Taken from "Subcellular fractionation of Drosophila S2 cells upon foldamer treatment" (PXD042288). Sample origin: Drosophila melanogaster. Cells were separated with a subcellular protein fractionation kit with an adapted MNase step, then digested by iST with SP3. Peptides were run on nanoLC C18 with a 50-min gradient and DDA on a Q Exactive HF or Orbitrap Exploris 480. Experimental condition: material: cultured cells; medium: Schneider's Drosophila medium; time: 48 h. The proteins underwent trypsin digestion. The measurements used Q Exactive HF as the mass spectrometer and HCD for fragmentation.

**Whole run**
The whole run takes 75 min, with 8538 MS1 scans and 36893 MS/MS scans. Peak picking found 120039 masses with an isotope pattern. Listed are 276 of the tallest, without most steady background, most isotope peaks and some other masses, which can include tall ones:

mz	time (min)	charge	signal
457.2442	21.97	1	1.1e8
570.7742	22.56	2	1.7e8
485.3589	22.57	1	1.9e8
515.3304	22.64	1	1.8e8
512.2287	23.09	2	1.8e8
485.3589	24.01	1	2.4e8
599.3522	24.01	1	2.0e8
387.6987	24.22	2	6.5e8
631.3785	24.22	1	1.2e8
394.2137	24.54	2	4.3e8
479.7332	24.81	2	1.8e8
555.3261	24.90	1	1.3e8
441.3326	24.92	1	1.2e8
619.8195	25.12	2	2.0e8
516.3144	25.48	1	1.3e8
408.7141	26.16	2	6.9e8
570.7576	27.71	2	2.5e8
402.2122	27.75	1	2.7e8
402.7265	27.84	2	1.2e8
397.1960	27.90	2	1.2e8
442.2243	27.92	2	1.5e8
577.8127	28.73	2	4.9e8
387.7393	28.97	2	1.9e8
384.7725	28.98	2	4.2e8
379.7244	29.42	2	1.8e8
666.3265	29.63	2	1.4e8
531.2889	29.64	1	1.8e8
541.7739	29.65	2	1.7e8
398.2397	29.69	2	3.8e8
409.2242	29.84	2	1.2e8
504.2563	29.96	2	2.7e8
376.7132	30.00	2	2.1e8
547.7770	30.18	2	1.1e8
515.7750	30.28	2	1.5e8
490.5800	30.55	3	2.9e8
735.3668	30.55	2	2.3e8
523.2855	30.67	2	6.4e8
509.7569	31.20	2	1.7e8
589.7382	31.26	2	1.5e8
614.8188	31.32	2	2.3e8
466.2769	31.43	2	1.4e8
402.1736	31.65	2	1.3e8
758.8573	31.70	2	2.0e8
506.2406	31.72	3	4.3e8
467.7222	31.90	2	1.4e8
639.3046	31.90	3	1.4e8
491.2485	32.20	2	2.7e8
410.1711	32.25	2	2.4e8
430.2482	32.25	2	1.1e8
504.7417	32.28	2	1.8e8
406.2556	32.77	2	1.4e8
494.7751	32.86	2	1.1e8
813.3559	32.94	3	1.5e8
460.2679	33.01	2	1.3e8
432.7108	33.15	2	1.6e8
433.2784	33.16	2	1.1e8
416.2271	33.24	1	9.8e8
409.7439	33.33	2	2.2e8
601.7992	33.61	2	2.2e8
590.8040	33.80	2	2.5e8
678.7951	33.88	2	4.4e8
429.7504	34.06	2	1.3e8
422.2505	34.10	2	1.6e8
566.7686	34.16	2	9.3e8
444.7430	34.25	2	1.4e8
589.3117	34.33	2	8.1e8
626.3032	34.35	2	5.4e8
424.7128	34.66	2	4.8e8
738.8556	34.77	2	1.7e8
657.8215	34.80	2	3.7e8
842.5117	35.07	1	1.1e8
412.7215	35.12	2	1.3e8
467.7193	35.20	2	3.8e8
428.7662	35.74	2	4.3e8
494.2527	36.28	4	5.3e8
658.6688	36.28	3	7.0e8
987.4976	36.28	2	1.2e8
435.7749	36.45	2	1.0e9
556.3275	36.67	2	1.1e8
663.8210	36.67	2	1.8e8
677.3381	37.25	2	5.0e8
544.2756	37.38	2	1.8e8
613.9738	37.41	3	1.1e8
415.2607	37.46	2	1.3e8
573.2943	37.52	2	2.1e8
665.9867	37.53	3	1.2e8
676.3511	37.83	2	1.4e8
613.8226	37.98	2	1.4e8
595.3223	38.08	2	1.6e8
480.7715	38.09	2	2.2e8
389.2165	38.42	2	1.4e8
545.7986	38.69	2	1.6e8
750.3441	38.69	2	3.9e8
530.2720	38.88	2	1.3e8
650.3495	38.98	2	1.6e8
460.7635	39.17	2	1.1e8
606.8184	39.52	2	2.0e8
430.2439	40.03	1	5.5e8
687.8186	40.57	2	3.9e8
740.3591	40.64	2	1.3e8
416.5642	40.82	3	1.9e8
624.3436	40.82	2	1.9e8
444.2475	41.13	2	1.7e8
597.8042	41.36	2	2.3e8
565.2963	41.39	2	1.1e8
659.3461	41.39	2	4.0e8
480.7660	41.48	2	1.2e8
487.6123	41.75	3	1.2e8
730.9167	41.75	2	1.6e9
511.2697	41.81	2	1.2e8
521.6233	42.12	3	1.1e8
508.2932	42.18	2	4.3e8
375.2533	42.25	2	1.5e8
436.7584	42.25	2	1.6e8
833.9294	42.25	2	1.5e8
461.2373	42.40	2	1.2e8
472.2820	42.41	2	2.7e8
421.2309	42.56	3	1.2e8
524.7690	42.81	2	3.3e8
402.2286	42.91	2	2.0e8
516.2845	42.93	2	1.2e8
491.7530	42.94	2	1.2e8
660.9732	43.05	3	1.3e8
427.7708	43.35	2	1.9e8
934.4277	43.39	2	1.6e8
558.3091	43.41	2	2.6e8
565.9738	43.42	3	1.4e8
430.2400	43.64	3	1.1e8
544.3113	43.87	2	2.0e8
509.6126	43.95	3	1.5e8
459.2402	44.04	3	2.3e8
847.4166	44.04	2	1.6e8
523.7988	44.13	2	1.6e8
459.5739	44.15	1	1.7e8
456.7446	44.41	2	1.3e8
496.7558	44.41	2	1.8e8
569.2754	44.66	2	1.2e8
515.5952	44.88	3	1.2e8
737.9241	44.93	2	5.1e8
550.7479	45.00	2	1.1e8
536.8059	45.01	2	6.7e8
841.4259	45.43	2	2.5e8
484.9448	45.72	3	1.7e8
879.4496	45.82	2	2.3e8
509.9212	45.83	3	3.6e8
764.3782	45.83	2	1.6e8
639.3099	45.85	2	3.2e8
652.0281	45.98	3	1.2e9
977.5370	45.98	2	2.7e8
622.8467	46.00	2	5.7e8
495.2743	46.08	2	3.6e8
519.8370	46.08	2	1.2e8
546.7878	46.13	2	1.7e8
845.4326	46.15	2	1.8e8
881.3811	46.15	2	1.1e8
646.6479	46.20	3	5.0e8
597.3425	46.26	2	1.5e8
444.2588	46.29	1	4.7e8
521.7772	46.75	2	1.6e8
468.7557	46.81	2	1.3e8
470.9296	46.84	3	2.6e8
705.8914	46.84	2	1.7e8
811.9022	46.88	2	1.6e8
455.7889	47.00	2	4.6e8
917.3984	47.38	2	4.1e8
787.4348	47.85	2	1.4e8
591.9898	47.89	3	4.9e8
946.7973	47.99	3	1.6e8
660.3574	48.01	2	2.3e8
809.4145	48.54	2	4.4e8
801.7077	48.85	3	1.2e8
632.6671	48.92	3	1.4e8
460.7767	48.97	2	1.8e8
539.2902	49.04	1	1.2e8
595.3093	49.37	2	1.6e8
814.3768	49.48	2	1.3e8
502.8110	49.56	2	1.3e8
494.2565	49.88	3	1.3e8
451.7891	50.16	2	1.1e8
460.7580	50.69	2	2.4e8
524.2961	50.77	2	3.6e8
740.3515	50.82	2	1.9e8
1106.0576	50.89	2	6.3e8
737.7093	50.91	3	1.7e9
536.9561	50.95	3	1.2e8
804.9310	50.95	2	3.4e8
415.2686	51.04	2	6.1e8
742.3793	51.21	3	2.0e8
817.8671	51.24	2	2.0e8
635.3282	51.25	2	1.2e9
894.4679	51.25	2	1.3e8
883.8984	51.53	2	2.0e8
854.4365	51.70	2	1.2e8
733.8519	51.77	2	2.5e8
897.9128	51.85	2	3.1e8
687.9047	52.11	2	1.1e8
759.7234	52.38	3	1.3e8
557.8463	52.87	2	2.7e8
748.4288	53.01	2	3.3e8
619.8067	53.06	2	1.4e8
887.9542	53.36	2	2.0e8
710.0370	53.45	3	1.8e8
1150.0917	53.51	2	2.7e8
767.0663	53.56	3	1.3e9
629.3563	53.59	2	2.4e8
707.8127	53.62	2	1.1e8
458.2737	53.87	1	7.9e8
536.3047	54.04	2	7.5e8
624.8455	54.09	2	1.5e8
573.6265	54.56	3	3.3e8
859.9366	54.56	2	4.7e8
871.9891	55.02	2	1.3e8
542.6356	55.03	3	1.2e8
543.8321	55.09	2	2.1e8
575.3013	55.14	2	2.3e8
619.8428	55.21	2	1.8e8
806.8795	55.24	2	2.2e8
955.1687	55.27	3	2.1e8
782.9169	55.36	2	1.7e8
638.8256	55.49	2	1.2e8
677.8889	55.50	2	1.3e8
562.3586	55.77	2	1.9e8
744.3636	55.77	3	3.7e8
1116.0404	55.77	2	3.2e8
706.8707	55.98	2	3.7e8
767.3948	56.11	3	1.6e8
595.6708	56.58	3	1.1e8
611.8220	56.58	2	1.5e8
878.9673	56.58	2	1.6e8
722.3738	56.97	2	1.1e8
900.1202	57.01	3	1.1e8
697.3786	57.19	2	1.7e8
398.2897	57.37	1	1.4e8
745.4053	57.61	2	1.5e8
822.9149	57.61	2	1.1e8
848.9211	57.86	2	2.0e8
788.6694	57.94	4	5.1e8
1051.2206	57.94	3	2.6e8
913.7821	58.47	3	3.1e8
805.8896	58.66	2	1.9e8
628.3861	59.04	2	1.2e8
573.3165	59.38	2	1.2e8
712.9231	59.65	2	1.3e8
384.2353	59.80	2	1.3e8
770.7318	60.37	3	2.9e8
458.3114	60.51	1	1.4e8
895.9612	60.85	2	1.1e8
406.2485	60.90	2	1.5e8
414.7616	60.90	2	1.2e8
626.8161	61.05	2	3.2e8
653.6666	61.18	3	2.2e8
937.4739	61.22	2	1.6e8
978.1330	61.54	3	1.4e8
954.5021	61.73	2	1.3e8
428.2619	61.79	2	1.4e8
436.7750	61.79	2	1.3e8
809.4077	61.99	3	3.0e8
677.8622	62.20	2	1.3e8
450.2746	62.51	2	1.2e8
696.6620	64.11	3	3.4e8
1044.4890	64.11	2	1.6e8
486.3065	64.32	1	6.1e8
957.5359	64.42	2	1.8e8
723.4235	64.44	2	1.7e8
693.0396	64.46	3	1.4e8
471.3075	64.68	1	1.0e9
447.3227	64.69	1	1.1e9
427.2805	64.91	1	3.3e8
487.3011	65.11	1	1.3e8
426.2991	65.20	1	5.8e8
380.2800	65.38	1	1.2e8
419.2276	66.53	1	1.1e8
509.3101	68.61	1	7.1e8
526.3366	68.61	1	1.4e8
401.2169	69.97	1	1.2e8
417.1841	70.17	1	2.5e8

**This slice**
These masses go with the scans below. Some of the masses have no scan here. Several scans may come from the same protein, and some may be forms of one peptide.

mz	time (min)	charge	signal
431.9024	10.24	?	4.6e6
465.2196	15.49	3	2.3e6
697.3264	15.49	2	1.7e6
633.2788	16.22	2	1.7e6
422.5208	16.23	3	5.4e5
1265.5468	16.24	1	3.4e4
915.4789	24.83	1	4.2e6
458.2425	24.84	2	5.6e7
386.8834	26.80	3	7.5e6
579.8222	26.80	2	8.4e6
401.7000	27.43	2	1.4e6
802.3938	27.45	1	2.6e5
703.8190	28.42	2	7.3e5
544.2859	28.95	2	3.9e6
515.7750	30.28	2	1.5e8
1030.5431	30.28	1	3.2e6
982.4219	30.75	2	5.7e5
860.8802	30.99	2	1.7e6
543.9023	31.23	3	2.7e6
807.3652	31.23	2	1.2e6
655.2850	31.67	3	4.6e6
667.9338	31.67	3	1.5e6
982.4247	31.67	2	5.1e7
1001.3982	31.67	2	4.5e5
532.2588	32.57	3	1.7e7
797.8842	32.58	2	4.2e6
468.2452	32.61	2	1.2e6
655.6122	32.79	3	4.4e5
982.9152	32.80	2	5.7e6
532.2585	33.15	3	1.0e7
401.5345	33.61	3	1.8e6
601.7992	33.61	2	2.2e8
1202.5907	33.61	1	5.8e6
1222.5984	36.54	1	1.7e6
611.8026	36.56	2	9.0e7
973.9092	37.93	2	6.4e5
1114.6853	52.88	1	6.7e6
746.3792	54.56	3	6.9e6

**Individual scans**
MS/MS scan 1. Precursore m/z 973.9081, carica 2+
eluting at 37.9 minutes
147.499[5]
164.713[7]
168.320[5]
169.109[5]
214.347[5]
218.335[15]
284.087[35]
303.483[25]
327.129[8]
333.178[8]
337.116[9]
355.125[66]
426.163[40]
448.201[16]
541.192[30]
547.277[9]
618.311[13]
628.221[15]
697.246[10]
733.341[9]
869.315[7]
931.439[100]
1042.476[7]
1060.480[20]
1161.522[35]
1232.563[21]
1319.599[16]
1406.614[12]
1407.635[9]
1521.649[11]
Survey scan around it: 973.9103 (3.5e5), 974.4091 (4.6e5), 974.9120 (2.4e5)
Peak labels: y3 = 333.18 | y4 = 448.20 | y5 = 547.28 | y6 = 618.31 | y7 = 733.34 | y9 = 931.44 | y10 = 1060.48 | y11 = 1161.52 | y12 = 1232.56 | y13 = 1319.60 | y14 = 1406.61 | y15 = 1521.65 | b3 = 284.09 | b4 = 355.13 | b5 = 426.16 | b6 = 541.19 | b7 = 628.22 | y10-18 = 1042.48 | b4-18 = 337.12 | b8-18 = 697.25 | a4 = 327.13
Best hit: EN(-nh3)GAADSSATEPTDAVDGEK (confidence 0.70)
From: Anon1A4 (Df31, O16043), if the peptide is right

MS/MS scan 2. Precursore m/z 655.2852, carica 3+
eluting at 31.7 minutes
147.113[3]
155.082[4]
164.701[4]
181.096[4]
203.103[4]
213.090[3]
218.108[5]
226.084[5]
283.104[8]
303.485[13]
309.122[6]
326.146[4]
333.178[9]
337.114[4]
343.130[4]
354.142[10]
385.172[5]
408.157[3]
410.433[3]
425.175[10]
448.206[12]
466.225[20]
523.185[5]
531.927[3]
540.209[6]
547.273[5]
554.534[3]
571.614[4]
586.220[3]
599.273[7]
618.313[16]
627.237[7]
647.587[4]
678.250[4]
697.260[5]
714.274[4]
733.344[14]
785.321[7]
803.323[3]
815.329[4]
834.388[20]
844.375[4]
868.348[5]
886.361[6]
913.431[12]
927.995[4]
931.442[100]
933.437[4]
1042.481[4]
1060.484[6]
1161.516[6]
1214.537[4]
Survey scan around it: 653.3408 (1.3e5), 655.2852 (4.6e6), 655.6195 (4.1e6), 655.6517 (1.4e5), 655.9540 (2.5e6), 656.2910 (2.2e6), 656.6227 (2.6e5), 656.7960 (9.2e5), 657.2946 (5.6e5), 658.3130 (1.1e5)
Peak labels: y1 = 147.11 | y3 = 333.18 | y4 = 448.21 | y5 = 547.27 | y6 = 618.31 | y7 = 733.34 | y8 = 834.39 | y9 = 931.44 | y9^2 = 466.23 | y10 = 1060.48 | b9 = 803.32 | y9-18 = 913.43 | y10-18 = 1042.48 | b2-18 = 226.08 | b3-18 = 283.10 | b4-18 = 354.14 | b5-18 = 425.18 | b6-18 = 540.21 | b7-18 = 627.24 | b8-18 = 714.27 | b10-18 = 886.36 | int. PTDA = 385.17 | int. PTDAVD = 599.27
Best hit: ENGAADSSATEPTDAVDGEK (confidence 0.99)
From: Anon1A4 (Df31, O16043)

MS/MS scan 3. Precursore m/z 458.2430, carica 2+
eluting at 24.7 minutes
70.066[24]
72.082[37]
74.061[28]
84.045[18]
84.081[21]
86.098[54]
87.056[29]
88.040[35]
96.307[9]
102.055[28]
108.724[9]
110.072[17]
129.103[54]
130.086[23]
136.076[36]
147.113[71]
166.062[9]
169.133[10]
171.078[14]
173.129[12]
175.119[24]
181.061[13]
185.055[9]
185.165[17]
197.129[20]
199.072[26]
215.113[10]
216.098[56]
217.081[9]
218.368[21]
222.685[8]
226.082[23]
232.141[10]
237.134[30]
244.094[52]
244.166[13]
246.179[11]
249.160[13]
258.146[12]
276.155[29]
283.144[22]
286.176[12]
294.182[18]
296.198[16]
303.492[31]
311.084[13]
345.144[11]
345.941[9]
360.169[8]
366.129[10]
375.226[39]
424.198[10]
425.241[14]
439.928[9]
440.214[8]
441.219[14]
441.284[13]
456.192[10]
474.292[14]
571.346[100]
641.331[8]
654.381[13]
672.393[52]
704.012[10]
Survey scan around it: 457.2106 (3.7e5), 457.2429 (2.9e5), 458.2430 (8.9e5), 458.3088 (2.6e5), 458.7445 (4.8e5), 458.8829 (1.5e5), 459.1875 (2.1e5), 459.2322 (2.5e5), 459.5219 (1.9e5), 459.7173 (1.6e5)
Peak labels: y1 = 147.11 | y2 = 276.16 | y3 = 375.23 | y4 = 474.29 | y5 = 571.35 | y5^2 = 286.18 | y6 = 672.39 | b2 = 244.09 | b3 = 345.14 | y1-18 = 129.10 | y1-17 = 130.09 | y2-18 = 258.15 | y6-18 = 654.38 | b2-18 = 226.08 | a1 = 87.06 | a2 = 216.10 | int. PV-28 = 169.13 | int. PV = 197.13 | int. PVV = 296.20 | int. PVVE = 425.24 | immonium P = 70.07 | immonium V = 72.08 | immonium T = 74.06 | immonium E-18 = 84.05 | immonium K-17 = 84.08 | immonium E = 102.06
Best hit: NETPVVEK (confidence 0.99)
From: Anon1A4 (Df31, O16043)

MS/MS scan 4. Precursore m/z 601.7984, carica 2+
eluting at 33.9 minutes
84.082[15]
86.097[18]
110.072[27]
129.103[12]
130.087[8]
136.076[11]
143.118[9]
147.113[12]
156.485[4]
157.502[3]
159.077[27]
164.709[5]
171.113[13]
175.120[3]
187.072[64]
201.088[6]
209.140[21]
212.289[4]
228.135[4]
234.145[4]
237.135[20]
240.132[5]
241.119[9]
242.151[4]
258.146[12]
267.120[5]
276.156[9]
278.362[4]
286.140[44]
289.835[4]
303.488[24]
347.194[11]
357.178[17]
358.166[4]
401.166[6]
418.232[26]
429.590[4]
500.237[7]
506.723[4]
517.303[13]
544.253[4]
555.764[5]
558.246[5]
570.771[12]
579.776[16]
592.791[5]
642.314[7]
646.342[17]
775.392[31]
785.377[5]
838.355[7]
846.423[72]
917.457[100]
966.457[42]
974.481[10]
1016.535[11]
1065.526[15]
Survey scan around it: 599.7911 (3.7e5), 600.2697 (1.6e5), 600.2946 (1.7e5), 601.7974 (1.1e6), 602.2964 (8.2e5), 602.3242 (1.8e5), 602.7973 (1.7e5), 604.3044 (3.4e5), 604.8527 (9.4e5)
Peak labels: y1 = 147.11 | y2 = 276.16 | y3 = 347.19 | y4 = 418.23 | y5 = 517.30 | y6 = 646.34 | y7 = 775.39 | y8 = 846.42 | y9 = 917.46 | y10 = 1016.54 | b2 = 187.07 | b3 = 286.14 | b4 = 357.18 | b8 = 785.38 | y1-18 = 129.10 | y1-17 = 130.09 | a2 = 159.08 | a3 = 258.15 | precursor-18^2 = 592.79 | int. AV-28 = 143.12 | int. AV = 171.11 | int. AE = 201.09 | int. AVA = 242.15 | int. AAEE = 401.17 | immonium K-17 = 84.08
Best hit: DAVAAEEVAAEK (confidence 0.99)
From: Anon1A4 (Df31, O16043)

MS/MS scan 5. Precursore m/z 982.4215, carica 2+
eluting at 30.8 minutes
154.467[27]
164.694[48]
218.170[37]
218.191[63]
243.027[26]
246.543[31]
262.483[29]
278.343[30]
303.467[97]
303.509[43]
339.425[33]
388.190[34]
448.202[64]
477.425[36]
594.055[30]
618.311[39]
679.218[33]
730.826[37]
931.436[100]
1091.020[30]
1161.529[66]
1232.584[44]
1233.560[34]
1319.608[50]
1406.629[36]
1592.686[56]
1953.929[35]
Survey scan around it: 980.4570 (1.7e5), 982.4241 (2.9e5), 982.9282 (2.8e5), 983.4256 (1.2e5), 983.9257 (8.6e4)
The same neutral mass as scan 2, in a different charge state. The peaks in common include that scan's y4, y6 and y9.
Peak labels: y4 = 448.20 | y6 = 618.31 | y9 = 931.44 | y11 = 1161.53 | y12 = 1232.58 | y13 = 1319.61 | y14 = 1406.63 | y16 = 1592.69
Best hit: ENGAADSSATEPTDAVDGEK (confidence 0.90)
From: Anon1A4 (Df31, O16043)

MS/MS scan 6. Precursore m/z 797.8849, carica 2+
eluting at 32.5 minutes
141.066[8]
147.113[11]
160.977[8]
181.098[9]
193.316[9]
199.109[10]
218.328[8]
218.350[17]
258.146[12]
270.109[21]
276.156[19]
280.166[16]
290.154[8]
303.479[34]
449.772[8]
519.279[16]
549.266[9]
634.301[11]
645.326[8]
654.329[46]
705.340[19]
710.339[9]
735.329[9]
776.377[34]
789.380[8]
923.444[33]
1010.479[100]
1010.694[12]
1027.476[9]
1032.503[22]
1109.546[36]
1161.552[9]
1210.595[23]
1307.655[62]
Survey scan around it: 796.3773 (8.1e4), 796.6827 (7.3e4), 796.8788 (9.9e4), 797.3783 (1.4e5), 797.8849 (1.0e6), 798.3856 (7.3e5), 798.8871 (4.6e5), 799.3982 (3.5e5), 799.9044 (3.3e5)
Peak labels: y1 = 147.11 | y2 = 276.16 | y4 = 519.28 | y5 = 634.30 | y6 = 705.34 | y7 = 776.38 | y8 = 923.44 | y9 = 1010.48 | y10 = 1109.55 | y11 = 1210.60 | y12 = 1307.66 | y12^2 = 654.33 | y2-18 = 258.15 | y12-18^2 = 645.33 | y13-17^2 = 710.34 | b2-18 = 141.07 | b3-18 = 270.11 | precursor-17^2 = 789.38 | int. PT-18 = 181.10 | int. PT = 199.11
Best hit: ASEPTVSFAADKDEK (confidence 0.99)
From: Anon1A4 (Df31, O16043)

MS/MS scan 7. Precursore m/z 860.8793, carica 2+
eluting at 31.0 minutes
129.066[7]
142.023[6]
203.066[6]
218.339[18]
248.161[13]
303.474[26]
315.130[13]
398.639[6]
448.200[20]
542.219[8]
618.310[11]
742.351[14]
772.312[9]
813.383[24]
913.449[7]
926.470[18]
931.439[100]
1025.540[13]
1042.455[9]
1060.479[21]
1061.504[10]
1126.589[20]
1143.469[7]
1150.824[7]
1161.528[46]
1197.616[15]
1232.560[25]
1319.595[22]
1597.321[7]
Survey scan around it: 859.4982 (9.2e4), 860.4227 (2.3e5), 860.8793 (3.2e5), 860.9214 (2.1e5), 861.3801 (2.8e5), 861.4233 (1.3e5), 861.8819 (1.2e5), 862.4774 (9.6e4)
Relative to scan 5, the neutral mass is about 243.08 Da lighter. Recurring here: that scan's y4, y6, y9, y11, y12 and y13.
Peak labels: y4 = 448.20 | y6 = 618.31 | y9 = 931.44 | y10 = 1060.48 | y11 = 1161.53 | y12 = 1232.56 | y13 = 1319.60 | b2 = 129.07 | b4 = 315.13 | b7-18 = 542.22 | b9-18 = 772.31 | int. DS = 203.07
Best hit: GAADSSATEPTDAVDGEK (confidence 0.99)
From: Anon1A4 (Df31, O16043)

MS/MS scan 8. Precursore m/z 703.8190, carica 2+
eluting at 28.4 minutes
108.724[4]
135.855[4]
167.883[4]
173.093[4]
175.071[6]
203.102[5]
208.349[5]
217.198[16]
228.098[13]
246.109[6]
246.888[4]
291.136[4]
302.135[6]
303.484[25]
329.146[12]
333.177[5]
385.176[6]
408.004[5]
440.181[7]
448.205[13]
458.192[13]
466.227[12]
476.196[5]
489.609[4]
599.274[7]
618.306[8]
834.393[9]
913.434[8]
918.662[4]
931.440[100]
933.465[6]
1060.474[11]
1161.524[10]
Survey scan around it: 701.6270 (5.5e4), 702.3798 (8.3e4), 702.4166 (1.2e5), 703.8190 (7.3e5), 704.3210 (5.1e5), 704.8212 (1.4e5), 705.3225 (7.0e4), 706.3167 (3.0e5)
Compared with scan 7, the neutral mass is about 314.12 Da lighter. The peaks in common include that scan's y4, y6, y9, y10 and y11.
Peak labels: y3 = 333.18 | y4 = 448.21 | y6 = 618.31 | y8 = 834.39 | y9 = 931.44 | y9^2 = 466.23 | y10 = 1060.47 | y11 = 1161.52 | b2 = 175.07 | b3 = 246.11 | b5 = 476.20 | y9-18 = 913.43 | b3-18 = 228.10 | b4-18 = 329.15 | b5-18 = 458.19 | int. AT = 173.09 | int. ATE = 302.14
Best hit: SSATEPTDAVDGEK (confidence 0.99)
From: Anon1A4 (Df31, O16043)

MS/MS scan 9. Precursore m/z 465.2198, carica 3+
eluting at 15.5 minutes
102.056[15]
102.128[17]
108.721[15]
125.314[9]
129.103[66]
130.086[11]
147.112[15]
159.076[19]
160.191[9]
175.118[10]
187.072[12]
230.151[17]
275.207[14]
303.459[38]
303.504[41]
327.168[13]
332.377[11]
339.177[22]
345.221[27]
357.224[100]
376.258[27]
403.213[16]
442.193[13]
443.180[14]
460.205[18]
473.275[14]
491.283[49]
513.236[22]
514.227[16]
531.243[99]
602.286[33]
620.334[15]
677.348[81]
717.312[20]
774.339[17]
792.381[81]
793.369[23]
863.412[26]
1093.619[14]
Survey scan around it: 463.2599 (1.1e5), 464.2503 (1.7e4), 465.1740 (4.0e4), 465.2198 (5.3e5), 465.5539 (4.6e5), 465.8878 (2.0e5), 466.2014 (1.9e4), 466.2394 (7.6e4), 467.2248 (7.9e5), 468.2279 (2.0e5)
Peak labels: y1 = 147.11 | y2 = 275.21 | y3 = 376.26 | y4 = 491.28 | y5 = 620.33 | y6 = 677.35 | y6^2 = 339.18 | y7 = 792.38 | y8 = 863.41 | b4 = 460.21 | b5 = 531.24 | b6 = 602.29 | b7 = 717.31 | b8 = 774.34 | y1-18 = 129.10 | y1-17 = 130.09 | y4-18 = 473.28 | b4-18 = 442.19 | b4-17 = 443.18 | b5-18 = 513.24 | a2 = 230.15 | int. SA = 159.08 | int. AD = 187.07 | immonium E = 102.06
Best hit: KEDSAADGEDTKK (confidence 0.99)
From: Anon1A4 (Df31, O16043)

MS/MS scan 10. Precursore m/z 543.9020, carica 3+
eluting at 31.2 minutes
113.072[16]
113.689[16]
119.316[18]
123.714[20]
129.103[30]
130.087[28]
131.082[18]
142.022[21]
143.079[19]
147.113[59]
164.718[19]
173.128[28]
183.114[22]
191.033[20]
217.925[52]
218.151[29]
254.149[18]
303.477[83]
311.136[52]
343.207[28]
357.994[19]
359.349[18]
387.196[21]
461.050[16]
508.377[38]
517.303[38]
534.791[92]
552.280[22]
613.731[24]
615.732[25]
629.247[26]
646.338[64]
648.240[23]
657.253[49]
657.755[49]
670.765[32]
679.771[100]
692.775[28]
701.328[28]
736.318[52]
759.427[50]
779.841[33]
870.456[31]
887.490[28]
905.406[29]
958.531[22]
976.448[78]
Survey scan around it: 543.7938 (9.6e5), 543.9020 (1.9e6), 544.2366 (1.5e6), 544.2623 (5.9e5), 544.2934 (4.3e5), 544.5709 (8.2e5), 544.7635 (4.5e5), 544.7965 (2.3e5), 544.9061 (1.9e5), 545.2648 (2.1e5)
Peak labels: y1 = 147.11 | y2 = 218.15 | y10 = 976.45 | y12^2 = 629.25 | y13^2 = 679.77 | y14^2 = 736.32 | y15^2 = 779.84 | y1-18 = 129.10 | y1-17 = 130.09 | y13-18^2 = 670.77 | b3-18 = 254.15 | a2 = 131.08
Best hit: ASITENGGAEEESVAK + a calcium ion in place of two protons (+37.947 Da) (site open) (confidence 0.40)
From: Anon1A4 (Df31, O16043), if the peptide is right

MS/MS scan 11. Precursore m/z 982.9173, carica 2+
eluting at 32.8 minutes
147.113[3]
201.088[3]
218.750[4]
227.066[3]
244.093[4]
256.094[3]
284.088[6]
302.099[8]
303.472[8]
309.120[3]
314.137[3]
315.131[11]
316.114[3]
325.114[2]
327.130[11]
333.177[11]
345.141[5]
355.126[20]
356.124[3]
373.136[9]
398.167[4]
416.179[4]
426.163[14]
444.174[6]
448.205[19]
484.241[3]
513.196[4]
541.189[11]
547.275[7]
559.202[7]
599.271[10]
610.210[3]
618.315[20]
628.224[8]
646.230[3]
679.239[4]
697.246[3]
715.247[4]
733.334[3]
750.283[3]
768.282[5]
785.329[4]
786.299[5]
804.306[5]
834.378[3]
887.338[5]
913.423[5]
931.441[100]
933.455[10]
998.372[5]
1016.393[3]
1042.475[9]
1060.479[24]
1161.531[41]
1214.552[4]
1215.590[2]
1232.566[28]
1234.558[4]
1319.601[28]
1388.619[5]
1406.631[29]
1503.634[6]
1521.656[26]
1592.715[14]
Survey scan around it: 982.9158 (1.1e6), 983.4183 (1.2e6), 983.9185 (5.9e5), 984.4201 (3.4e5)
Against scan 2, this peptide measures about 0.99 Da heavier. The peaks in common include that scan's y3, y4, y5, y6, y7, y8, y9 and y10. Moved by the same mass: scan 2's b9 to 804.31.
Peak labels: y1 = 147.11 | y3 = 333.18 | y4 = 448.21 | y5 = 547.28 | y6 = 618.32 | y7 = 733.33 | y8 = 834.38 | y9 = 931.44 | y10 = 1060.48 | y11 = 1161.53 | y12 = 1232.57 | y13 = 1319.60 | y14 = 1406.63 | y15 = 1521.66 | b3 = 302.10 | b4 = 373.14 | b5 = 444.17 | b6 = 559.20 | b7 = 646.23 | b9 = 804.31 | y9-18 = 913.42 | y10-18 = 1042.48 | y12-18 = 1214.55 | y14-18 = 1388.62 | y15-18 = 1503.63 | b2-18 = 227.07 | b3-18 = 284.09 | b4-18 = 355.13 | b5-18 = 426.16 | b6-18 = 541.19 | b7-18 = 628.22 | b9-18 = 786.30 | b10-18 = 887.34 | b11-18 = 1016.39 | a4 = 345.14 | a5 = 416.18 | int. N(deam)GA = 244.09 | int. PTD = 314.14 | int. N(deam)GAA = 315.13 | int. PTDAV = 484.24 | int. PTDAVD = 599.27
Best hit: EN(deam)GAADSSATEPTDAVDGEK (confidence 0.90)
From: Anon1A4 (Df31, O16043)

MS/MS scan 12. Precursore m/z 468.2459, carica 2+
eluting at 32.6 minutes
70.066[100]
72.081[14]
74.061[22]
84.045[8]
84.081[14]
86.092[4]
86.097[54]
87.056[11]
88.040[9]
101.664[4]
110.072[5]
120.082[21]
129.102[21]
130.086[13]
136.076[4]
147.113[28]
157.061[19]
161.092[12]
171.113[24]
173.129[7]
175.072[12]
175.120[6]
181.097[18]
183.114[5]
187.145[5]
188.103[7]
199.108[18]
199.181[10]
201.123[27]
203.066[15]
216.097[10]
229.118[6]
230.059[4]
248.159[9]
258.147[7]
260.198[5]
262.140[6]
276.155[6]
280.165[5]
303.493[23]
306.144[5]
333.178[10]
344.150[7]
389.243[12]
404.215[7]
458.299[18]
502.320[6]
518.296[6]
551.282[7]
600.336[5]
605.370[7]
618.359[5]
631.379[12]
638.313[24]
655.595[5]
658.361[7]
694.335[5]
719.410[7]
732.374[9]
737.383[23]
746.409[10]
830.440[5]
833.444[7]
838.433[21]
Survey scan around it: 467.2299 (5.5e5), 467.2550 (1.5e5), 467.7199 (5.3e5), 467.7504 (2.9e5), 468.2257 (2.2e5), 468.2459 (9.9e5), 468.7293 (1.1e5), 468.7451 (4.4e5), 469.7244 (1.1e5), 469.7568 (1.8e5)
Peak labels: y1 = 147.11 | y2 = 262.14 | y3 = 333.18 | y4 = 404.22 | y5 = 551.28 | y6 = 638.31 | y7 = 737.38 | y8 = 838.43 | b2 = 199.11 | y1-18 = 129.10 | y1-17 = 130.09 | b2-18 = 181.10 | b3-18 = 280.17 | a2 = 171.11 | int. TV-28 = 173.13 | int. TV-18 = 183.11 | int. TV = 201.12 | int. SFA = 306.14 | immonium P = 70.07 | immonium V = 72.08 | immonium T = 74.06 | immonium K-17 = 84.08 | immonium D = 88.04 | immonium F = 120.08
Best hit: PTVSFAADK (confidence 0.99)
From: Anon1A4 (Df31, O16043)

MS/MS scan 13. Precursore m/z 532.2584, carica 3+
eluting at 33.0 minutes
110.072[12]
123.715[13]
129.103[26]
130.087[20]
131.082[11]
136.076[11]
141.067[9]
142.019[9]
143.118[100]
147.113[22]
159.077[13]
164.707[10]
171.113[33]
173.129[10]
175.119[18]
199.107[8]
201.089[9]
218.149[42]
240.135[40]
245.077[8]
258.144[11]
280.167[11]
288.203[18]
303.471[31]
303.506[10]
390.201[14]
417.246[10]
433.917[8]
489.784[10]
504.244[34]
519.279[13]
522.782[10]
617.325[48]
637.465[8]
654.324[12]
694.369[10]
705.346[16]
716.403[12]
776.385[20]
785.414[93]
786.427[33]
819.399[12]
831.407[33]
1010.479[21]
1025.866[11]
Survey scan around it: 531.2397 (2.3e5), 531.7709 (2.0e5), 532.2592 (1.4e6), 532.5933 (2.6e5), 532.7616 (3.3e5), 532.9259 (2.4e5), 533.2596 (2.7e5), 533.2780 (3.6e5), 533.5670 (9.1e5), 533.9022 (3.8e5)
Same neutral mass as scan 6, at another charge and at about the same time. Shared peaks include scan 6's y1, y4, y6, y7, y9 and y12^2.
Peak labels: y1 = 147.11 | y4 = 519.28 | y6 = 705.35 | y7 = 776.39 | y9 = 1010.48 | y12^2 = 654.32 | b2 = 159.08 | b8 = 819.40 | y1-18 = 129.10 | y1-17 = 130.09 | y2-18 = 258.14 | b2-18 = 141.07 | a2 = 131.08
Best hit: ASEPTVSFAADKDEK (confidence 0.99)
From: Anon1A4 (Df31, O16043)

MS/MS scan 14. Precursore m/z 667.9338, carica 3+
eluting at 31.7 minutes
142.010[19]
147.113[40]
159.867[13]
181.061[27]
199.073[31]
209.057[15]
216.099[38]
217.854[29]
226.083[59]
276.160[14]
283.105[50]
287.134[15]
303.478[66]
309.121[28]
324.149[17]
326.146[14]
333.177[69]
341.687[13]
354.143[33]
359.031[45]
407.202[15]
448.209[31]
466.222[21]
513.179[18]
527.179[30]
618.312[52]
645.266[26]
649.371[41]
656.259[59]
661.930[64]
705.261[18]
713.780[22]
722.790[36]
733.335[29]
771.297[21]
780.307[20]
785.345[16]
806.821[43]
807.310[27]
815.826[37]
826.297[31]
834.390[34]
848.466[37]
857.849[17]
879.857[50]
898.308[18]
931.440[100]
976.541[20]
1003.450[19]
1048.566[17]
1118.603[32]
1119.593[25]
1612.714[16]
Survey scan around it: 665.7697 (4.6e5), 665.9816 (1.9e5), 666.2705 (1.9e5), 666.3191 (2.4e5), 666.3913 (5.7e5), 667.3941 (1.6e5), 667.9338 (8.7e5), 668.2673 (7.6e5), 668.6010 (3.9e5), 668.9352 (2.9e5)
Relative to scan 2, this peptide measures about 37.95 Da heavier. Recurring here: that scan's y1, y3, y4, y6, y7, y8, y9 and y9^2.
Peak labels: y1 = 147.11 | y2 = 276.16 | y3 = 333.18 | y4 = 448.21 | y6 = 618.31 | y7 = 733.34 | y8 = 834.39 | y9 = 931.44 | y9^2 = 466.22 | y14^2 = 722.79 | y15^2 = 780.31 | y16^2 = 815.83 | y18^2 = 879.86 | y14-18^2 = 713.78 | y15-18^2 = 771.30 | y16-18^2 = 806.82 | y16-17^2 = 807.31 | b2-18 = 226.08 | b3-18 = 283.11 | b4-18 = 354.14 | a2 = 216.10 | precursor-18^3 = 661.93
Best hit: ENGAADSSATEPTDAVDGEK with a calcium ion in place of two protons (+37.947 Da) (unlocalised) (confidence 0.90)
From: Anon1A4 (Df31, O16043)

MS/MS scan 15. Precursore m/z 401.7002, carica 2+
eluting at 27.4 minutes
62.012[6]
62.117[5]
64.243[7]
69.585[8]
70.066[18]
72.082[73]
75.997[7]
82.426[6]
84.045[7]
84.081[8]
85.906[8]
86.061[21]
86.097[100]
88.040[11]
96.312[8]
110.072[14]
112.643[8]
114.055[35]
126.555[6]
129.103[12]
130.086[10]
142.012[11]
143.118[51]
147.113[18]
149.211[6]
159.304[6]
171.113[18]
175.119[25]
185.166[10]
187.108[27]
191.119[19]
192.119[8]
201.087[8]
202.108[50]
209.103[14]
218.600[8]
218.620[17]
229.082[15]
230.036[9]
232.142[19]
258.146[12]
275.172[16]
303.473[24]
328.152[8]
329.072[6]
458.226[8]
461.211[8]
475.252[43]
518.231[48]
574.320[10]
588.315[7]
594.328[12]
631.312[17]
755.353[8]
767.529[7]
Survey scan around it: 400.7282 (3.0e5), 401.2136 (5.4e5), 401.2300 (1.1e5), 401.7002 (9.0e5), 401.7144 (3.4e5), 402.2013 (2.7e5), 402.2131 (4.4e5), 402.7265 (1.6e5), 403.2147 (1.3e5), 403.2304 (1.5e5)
Peak labels: y1 = 147.11 | y2 = 275.17 | y4 = 475.25 | y5 = 574.32 | b1 = 114.06 | b2 = 229.08 | b3 = 328.15 | y1-18 = 129.10 | y1-17 = 130.09 | y2-17 = 258.15 | y4-17 = 458.23 | a1 = 86.06 | a2 = 201.09 | immonium V = 72.08 | immonium E-18 = 84.05 | immonium K-17 = 84.08 | immonium D = 88.04
Best hit: (ac)-ADVAEQK (confidence 0.99)
From: Anon1A4 (Df31, O16043)

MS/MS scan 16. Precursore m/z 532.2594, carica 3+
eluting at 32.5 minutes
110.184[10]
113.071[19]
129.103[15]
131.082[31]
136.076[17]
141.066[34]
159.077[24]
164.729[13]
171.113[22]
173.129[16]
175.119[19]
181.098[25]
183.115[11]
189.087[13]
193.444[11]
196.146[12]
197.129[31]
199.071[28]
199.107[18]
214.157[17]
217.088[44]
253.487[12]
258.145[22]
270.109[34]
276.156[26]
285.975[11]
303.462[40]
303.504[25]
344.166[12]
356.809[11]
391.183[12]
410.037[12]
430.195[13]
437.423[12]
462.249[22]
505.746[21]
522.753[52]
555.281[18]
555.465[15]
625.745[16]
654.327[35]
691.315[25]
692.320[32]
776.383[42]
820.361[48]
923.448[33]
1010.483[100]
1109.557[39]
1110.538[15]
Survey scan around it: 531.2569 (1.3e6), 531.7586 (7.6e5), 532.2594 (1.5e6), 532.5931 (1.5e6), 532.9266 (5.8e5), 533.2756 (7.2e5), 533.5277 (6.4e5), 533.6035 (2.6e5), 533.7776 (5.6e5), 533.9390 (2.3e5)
Same neutral mass as scan 6, at another charge and at about the same time. Recurring here: scan 6's y2, y7, y8, y9, y10 and y12^2.
Peak labels: y2 = 276.16 | y3 = 391.18 | y7 = 776.38 | y8 = 923.45 | y9 = 1010.48 | y9^2 = 505.75 | y10 = 1109.56 | y10^2 = 555.28 | y12^2 = 654.33 | b2 = 159.08 | y1-18 = 129.10 | y2-18 = 258.15 | y6-18^2 = 344.17 | b2-18 = 141.07 | b3-18 = 270.11 | a2 = 131.08 | int. PT-28 = 171.11 | int. PT-18 = 181.10 | int. PT = 199.11 | int. ADKD = 430.20
Best hit: ASEPTVSFAADKDEK (confidence 0.99)
From: Anon1A4 (Df31, O16043)

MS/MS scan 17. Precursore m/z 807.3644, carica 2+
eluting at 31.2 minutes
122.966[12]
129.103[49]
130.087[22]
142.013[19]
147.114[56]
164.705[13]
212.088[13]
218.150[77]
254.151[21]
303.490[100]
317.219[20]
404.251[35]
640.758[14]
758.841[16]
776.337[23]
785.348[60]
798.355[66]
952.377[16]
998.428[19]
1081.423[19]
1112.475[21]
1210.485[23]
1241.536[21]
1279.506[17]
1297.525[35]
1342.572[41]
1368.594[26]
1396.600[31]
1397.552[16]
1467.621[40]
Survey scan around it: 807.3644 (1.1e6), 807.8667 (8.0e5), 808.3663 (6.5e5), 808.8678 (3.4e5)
Peak labels: y1 = 147.11 | y2 = 218.15 | y3 = 317.22 | y4 = 404.25 | y10 = 998.43 | y11 = 1112.48 | y12 = 1241.54 | y13 = 1342.57 | b11 = 1081.42 | b12 = 1210.49 | b13 = 1297.53 | b14 = 1396.60 | b15 = 1467.62 | y1-18 = 129.10 | y1-17 = 130.09 | b3-18 = 254.15 | b13-18 = 1279.51 | a14 = 1368.59 | precursor-18^2 = 798.36
Best hit: ASITENGGAEEESVAK plus a sodium ion in place of a proton (+21.982 Da), site not determined (confidence 0.90)
From: Anon1A4 (Df31, O16043)

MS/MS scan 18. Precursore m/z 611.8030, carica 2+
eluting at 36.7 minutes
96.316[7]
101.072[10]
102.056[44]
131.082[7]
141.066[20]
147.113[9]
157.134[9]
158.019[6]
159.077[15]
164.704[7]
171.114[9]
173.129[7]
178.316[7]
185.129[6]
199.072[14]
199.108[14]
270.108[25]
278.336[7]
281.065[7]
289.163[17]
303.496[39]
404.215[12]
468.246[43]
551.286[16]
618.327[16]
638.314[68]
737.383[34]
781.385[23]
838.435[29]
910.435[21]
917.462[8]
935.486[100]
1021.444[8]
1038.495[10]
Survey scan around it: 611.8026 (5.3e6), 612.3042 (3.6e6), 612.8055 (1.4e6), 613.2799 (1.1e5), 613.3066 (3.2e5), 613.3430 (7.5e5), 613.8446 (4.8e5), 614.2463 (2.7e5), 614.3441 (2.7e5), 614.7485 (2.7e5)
Against scan 12, this peptide measures about 287.11 Da heavier. The peaks in common include that scan's y1, y4, y5, y6, y7 and y8.
Peak labels: y1 = 147.11 | y4 = 404.22 | y5 = 551.29 | y6 = 638.31 | y7 = 737.38 | y8 = 838.44 | y9 = 935.49 | y9^2 = 468.25 | b2 = 159.08 | b2-18 = 141.07 | b3-18 = 270.11 | a2 = 131.08 | int. PT-28 = 171.11 | int. PT = 199.11 | immonium E = 102.06
Best hit: ASEPTVSFAADK (confidence 0.99)
From: Anon1A4 (Df31, O16043)

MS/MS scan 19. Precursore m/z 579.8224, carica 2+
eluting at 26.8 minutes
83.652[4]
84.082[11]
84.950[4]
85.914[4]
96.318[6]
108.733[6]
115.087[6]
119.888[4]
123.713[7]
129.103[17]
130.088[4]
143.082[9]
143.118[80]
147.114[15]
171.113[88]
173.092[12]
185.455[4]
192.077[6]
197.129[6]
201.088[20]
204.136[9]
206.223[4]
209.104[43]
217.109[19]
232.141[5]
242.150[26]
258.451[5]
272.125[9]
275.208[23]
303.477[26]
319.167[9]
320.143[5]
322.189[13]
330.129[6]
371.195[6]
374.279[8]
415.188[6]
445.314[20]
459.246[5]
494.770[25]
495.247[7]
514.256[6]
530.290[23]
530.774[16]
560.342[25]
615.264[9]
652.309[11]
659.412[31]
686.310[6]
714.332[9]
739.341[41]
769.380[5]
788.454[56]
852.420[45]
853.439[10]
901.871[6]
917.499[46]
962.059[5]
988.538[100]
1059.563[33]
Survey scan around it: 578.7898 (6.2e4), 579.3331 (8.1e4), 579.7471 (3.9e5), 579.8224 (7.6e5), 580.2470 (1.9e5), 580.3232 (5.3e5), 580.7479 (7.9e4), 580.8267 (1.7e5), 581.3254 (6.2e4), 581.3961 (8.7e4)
Peak labels: y1 = 147.11 | y2 = 275.21 | y3 = 374.28 | y4 = 445.31 | y5 = 560.34 | y6 = 659.41 | y7 = 788.45 | y8 = 917.50 | y8^2 = 459.25 | y9 = 988.54 | y9^2 = 494.77 | y10 = 1059.56 | y10^2 = 530.29 | b2 = 171.11 | b3 = 242.15 | b4 = 371.20 | b7 = 714.33 | y1-18 = 129.10 | y1-17 = 130.09 | a2 = 143.12 | int. AA-28 = 115.09 | int. AA = 143.08 | int. AE-28 = 173.09 | int. AE = 201.09 | int. AAE = 272.13 | int. AEE = 330.13 | immonium K-17 = 84.08
Best hit: VAAEEVDAVKK (confidence 0.99)
From: Anon1A4 (Df31, O16043)

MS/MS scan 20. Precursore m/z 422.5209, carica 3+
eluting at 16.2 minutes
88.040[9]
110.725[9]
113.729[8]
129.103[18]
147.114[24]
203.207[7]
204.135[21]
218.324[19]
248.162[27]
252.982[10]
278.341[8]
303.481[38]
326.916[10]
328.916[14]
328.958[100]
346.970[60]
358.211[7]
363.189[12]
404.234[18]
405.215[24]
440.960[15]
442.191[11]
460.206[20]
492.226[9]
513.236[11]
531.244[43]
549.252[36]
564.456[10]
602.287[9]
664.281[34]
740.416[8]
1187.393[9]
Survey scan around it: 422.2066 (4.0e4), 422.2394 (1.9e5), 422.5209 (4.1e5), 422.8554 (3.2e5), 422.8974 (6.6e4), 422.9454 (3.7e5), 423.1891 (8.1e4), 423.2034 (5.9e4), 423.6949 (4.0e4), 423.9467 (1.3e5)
Relative to scan 9, the neutral mass is about 128.10 Da lighter. Recurring here: scan 9's b4, b5, b6 and y1. Shifted by that mass: that scan's y3 to 248.16 (y2 here), y4 to 363.19 (y3 here), y6 to 549.25 (y5 here), y7 to 664.28 (y6 here).
Peak labels: y1 = 147.11 | y2 = 248.16 | y3 = 363.19 | y5 = 549.25 | y6 = 664.28 | b4 = 460.21 | b5 = 531.24 | b6 = 602.29 | y1-18 = 129.10 | b4-18 = 442.19 | b5-18 = 513.24 | immonium D = 88.04
Best hit: KEDSAADGEDTK (confidence 0.99)
From: Anon1A4 (Df31, O16043)

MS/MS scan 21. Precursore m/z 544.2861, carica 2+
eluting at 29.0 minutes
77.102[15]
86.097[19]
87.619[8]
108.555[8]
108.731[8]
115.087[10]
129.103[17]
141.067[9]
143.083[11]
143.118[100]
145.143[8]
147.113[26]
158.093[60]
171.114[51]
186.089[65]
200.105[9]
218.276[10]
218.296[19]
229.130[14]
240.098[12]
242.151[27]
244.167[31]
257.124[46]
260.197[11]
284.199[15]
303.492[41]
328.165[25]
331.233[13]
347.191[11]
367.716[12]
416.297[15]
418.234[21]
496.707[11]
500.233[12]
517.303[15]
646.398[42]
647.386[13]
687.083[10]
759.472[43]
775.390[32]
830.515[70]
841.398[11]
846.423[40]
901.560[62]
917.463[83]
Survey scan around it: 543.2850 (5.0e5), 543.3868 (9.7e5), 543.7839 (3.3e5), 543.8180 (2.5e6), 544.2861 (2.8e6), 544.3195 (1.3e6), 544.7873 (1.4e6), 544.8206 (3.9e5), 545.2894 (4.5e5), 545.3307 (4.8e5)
Compared with scan 4, this peptide measures about 115.02 Da lighter. Recurring here: scan 4's y1, y3, y4, y5, y7, y8 and y9. Moved by the same mass: scan 4's b3 to 171.11 (b2 here), b4 to 242.15 (b3 here).
Peak labels: y1 = 147.11 | y3 = 347.19 | y4 = 418.23 | y5 = 517.30 | y7 = 775.39 | y8 = 846.42 | y9 = 917.46 | b2 = 171.11 | b3 = 242.15 | y1-18 = 129.10 | a2 = 143.12
Best hit: AVAAEEVAAEK (confidence 0.99)
From: Anon1A4 (Df31, O16043)

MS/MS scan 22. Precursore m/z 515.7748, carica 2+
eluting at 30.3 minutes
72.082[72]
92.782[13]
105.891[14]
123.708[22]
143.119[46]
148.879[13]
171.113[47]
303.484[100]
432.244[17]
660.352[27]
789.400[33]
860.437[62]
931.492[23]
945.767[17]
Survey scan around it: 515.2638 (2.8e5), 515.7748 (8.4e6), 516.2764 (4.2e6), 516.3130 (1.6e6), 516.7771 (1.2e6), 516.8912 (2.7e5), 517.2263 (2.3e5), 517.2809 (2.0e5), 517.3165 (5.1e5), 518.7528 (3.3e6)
Relative to scan 19, the neutral mass is about 128.10 Da lighter. The peaks in common include that scan's b2. Shifted by that mass: that scan's y5 to 432.24 (y4 here), y7 to 660.35 (y6 here), y8 to 789.40 (y7 here), y9 to 860.44 (y8 here).
Peak labels: y4 = 432.24 | y6 = 660.35 | y7 = 789.40 | y8 = 860.44 | b2 = 171.11 | a2 = 143.12 | immonium V = 72.08
Best hit: VAAEEVDAVK (confidence 0.90)
From: Anon1A4 (Df31, O16043)

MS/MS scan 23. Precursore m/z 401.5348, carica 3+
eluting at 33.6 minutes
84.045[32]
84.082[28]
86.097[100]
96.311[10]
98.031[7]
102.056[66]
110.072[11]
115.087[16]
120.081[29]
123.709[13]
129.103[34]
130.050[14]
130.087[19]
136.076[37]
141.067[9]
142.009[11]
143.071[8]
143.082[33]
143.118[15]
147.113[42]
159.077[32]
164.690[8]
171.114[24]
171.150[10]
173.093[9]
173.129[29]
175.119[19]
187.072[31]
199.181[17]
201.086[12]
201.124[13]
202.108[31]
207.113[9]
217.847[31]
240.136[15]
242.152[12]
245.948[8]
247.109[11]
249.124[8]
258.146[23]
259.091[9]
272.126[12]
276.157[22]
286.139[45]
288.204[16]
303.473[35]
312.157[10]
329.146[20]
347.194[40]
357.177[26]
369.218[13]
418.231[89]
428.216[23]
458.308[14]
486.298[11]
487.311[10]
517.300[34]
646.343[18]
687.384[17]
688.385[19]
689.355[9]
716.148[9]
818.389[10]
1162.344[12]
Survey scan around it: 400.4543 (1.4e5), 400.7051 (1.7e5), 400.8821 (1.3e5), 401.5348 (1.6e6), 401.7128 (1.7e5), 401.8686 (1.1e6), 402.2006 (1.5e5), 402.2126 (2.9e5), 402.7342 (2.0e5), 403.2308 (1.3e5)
Same neutral mass as scan 4, in a different charge state and at about the same time. The peaks in common include that scan's b3, b4, y1, y2, y3, y4, y5 and y6.
Peak labels: y1 = 147.11 | y2 = 276.16 | y3 = 347.19 | y4 = 418.23 | y5 = 517.30 | y6 = 646.34 | b2 = 187.07 | b3 = 286.14 | b4 = 357.18 | b5 = 428.22 | y1-18 = 129.10 | y1-17 = 130.09 | a2 = 159.08 | a3 = 258.15 | int. AVA = 242.15 | int. AAE = 272.13 | immonium E-18 = 84.05 | immonium K-17 = 84.08 | immonium E = 102.06
Best hit: DAVAAEEVAAEK (confidence 0.99)
From: Anon1A4 (Df31, O16043)

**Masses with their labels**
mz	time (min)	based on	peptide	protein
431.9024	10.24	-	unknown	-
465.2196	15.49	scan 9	KEDSAADGEDTKK	Df31
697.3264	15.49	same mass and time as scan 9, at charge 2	KEDSAADGEDTKK	Df31
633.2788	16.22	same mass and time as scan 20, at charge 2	KEDSAADGEDTK	Df31
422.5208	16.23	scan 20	KEDSAADGEDTK	Df31
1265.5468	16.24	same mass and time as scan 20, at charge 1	KEDSAADGEDTK	Df31
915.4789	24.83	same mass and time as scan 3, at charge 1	NETPVVEK	Df31
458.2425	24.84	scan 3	NETPVVEK	Df31
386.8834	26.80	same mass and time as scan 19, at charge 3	VAAEEVDAVKK	Df31
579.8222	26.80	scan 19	VAAEEVDAVKK	Df31
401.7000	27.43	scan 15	(ac)-ADVAEQK	Df31
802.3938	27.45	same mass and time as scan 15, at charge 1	(ac)-ADVAEQK	Df31
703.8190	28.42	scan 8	SSATEPTDAVDGEK	Df31
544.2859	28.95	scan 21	AVAAEEVAAEK	Df31
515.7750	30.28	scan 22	VAAEEVDAVK	Df31
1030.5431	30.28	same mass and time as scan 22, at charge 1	VAAEEVDAVK	Df31
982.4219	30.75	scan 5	ENGAADSSATEPTDAVDGEK	Df31
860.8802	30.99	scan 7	GAADSSATEPTDAVDGEK	Df31
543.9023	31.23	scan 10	ASITENGGAEEESVAK with a calcium ion in place of two protons (+37.947 Da); the site is not settled (only a guess)	Df31, if the peptide is right
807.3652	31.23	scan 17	ASITENGGAEEESVAK, carrying a sodium ion in place of a proton (+21.982 Da) at an undetermined site	Df31
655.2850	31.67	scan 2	ENGAADSSATEPTDAVDGEK	Df31
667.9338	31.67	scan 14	ENGAADSSATEPTDAVDGEK + a calcium ion in place of two protons (+37.947 Da) (site open)	Df31
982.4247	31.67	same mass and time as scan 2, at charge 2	ENGAADSSATEPTDAVDGEK	Df31
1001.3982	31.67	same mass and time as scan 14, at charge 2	ENGAADSSATEPTDAVDGEK plus a calcium ion in place of two protons (+37.947 Da), site not determined	Df31
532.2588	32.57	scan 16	ASEPTVSFAADKDEK	Df31
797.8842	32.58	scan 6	ASEPTVSFAADKDEK	Df31
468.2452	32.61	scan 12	PTVSFAADK	Df31
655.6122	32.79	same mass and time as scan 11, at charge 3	EN(deam)GAADSSATEPTDAVDGEK	Df31
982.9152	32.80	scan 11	EN(deam)GAADSSATEPTDAVDGEK	Df31
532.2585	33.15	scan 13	ASEPTVSFAADKDEK	Df31
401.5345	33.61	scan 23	DAVAAEEVAAEK	Df31
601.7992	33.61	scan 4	DAVAAEEVAAEK	Df31
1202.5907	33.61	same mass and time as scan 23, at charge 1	DAVAAEEVAAEK	Df31
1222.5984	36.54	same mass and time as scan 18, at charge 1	ASEPTVSFAADK	Df31
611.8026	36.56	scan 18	ASEPTVSFAADK	Df31
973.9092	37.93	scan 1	EN(-nh3)GAADSSATEPTDAVDGEK (uncertain)	Df31, if the peptide is right
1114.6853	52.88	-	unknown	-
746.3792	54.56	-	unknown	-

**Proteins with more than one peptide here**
- Scans 2, 3, 4, 5, 6, 7, 8, 9, 11, 12, 13, 14, 15, 16, 17, 18, 19, 20, 21, 22 and 23: 15 peptides of Anon1A4 (Df31, O16043). These scans cover residues 2-90 and 96-108 of its 183 residues. Scans 1 and 10 may belong here too.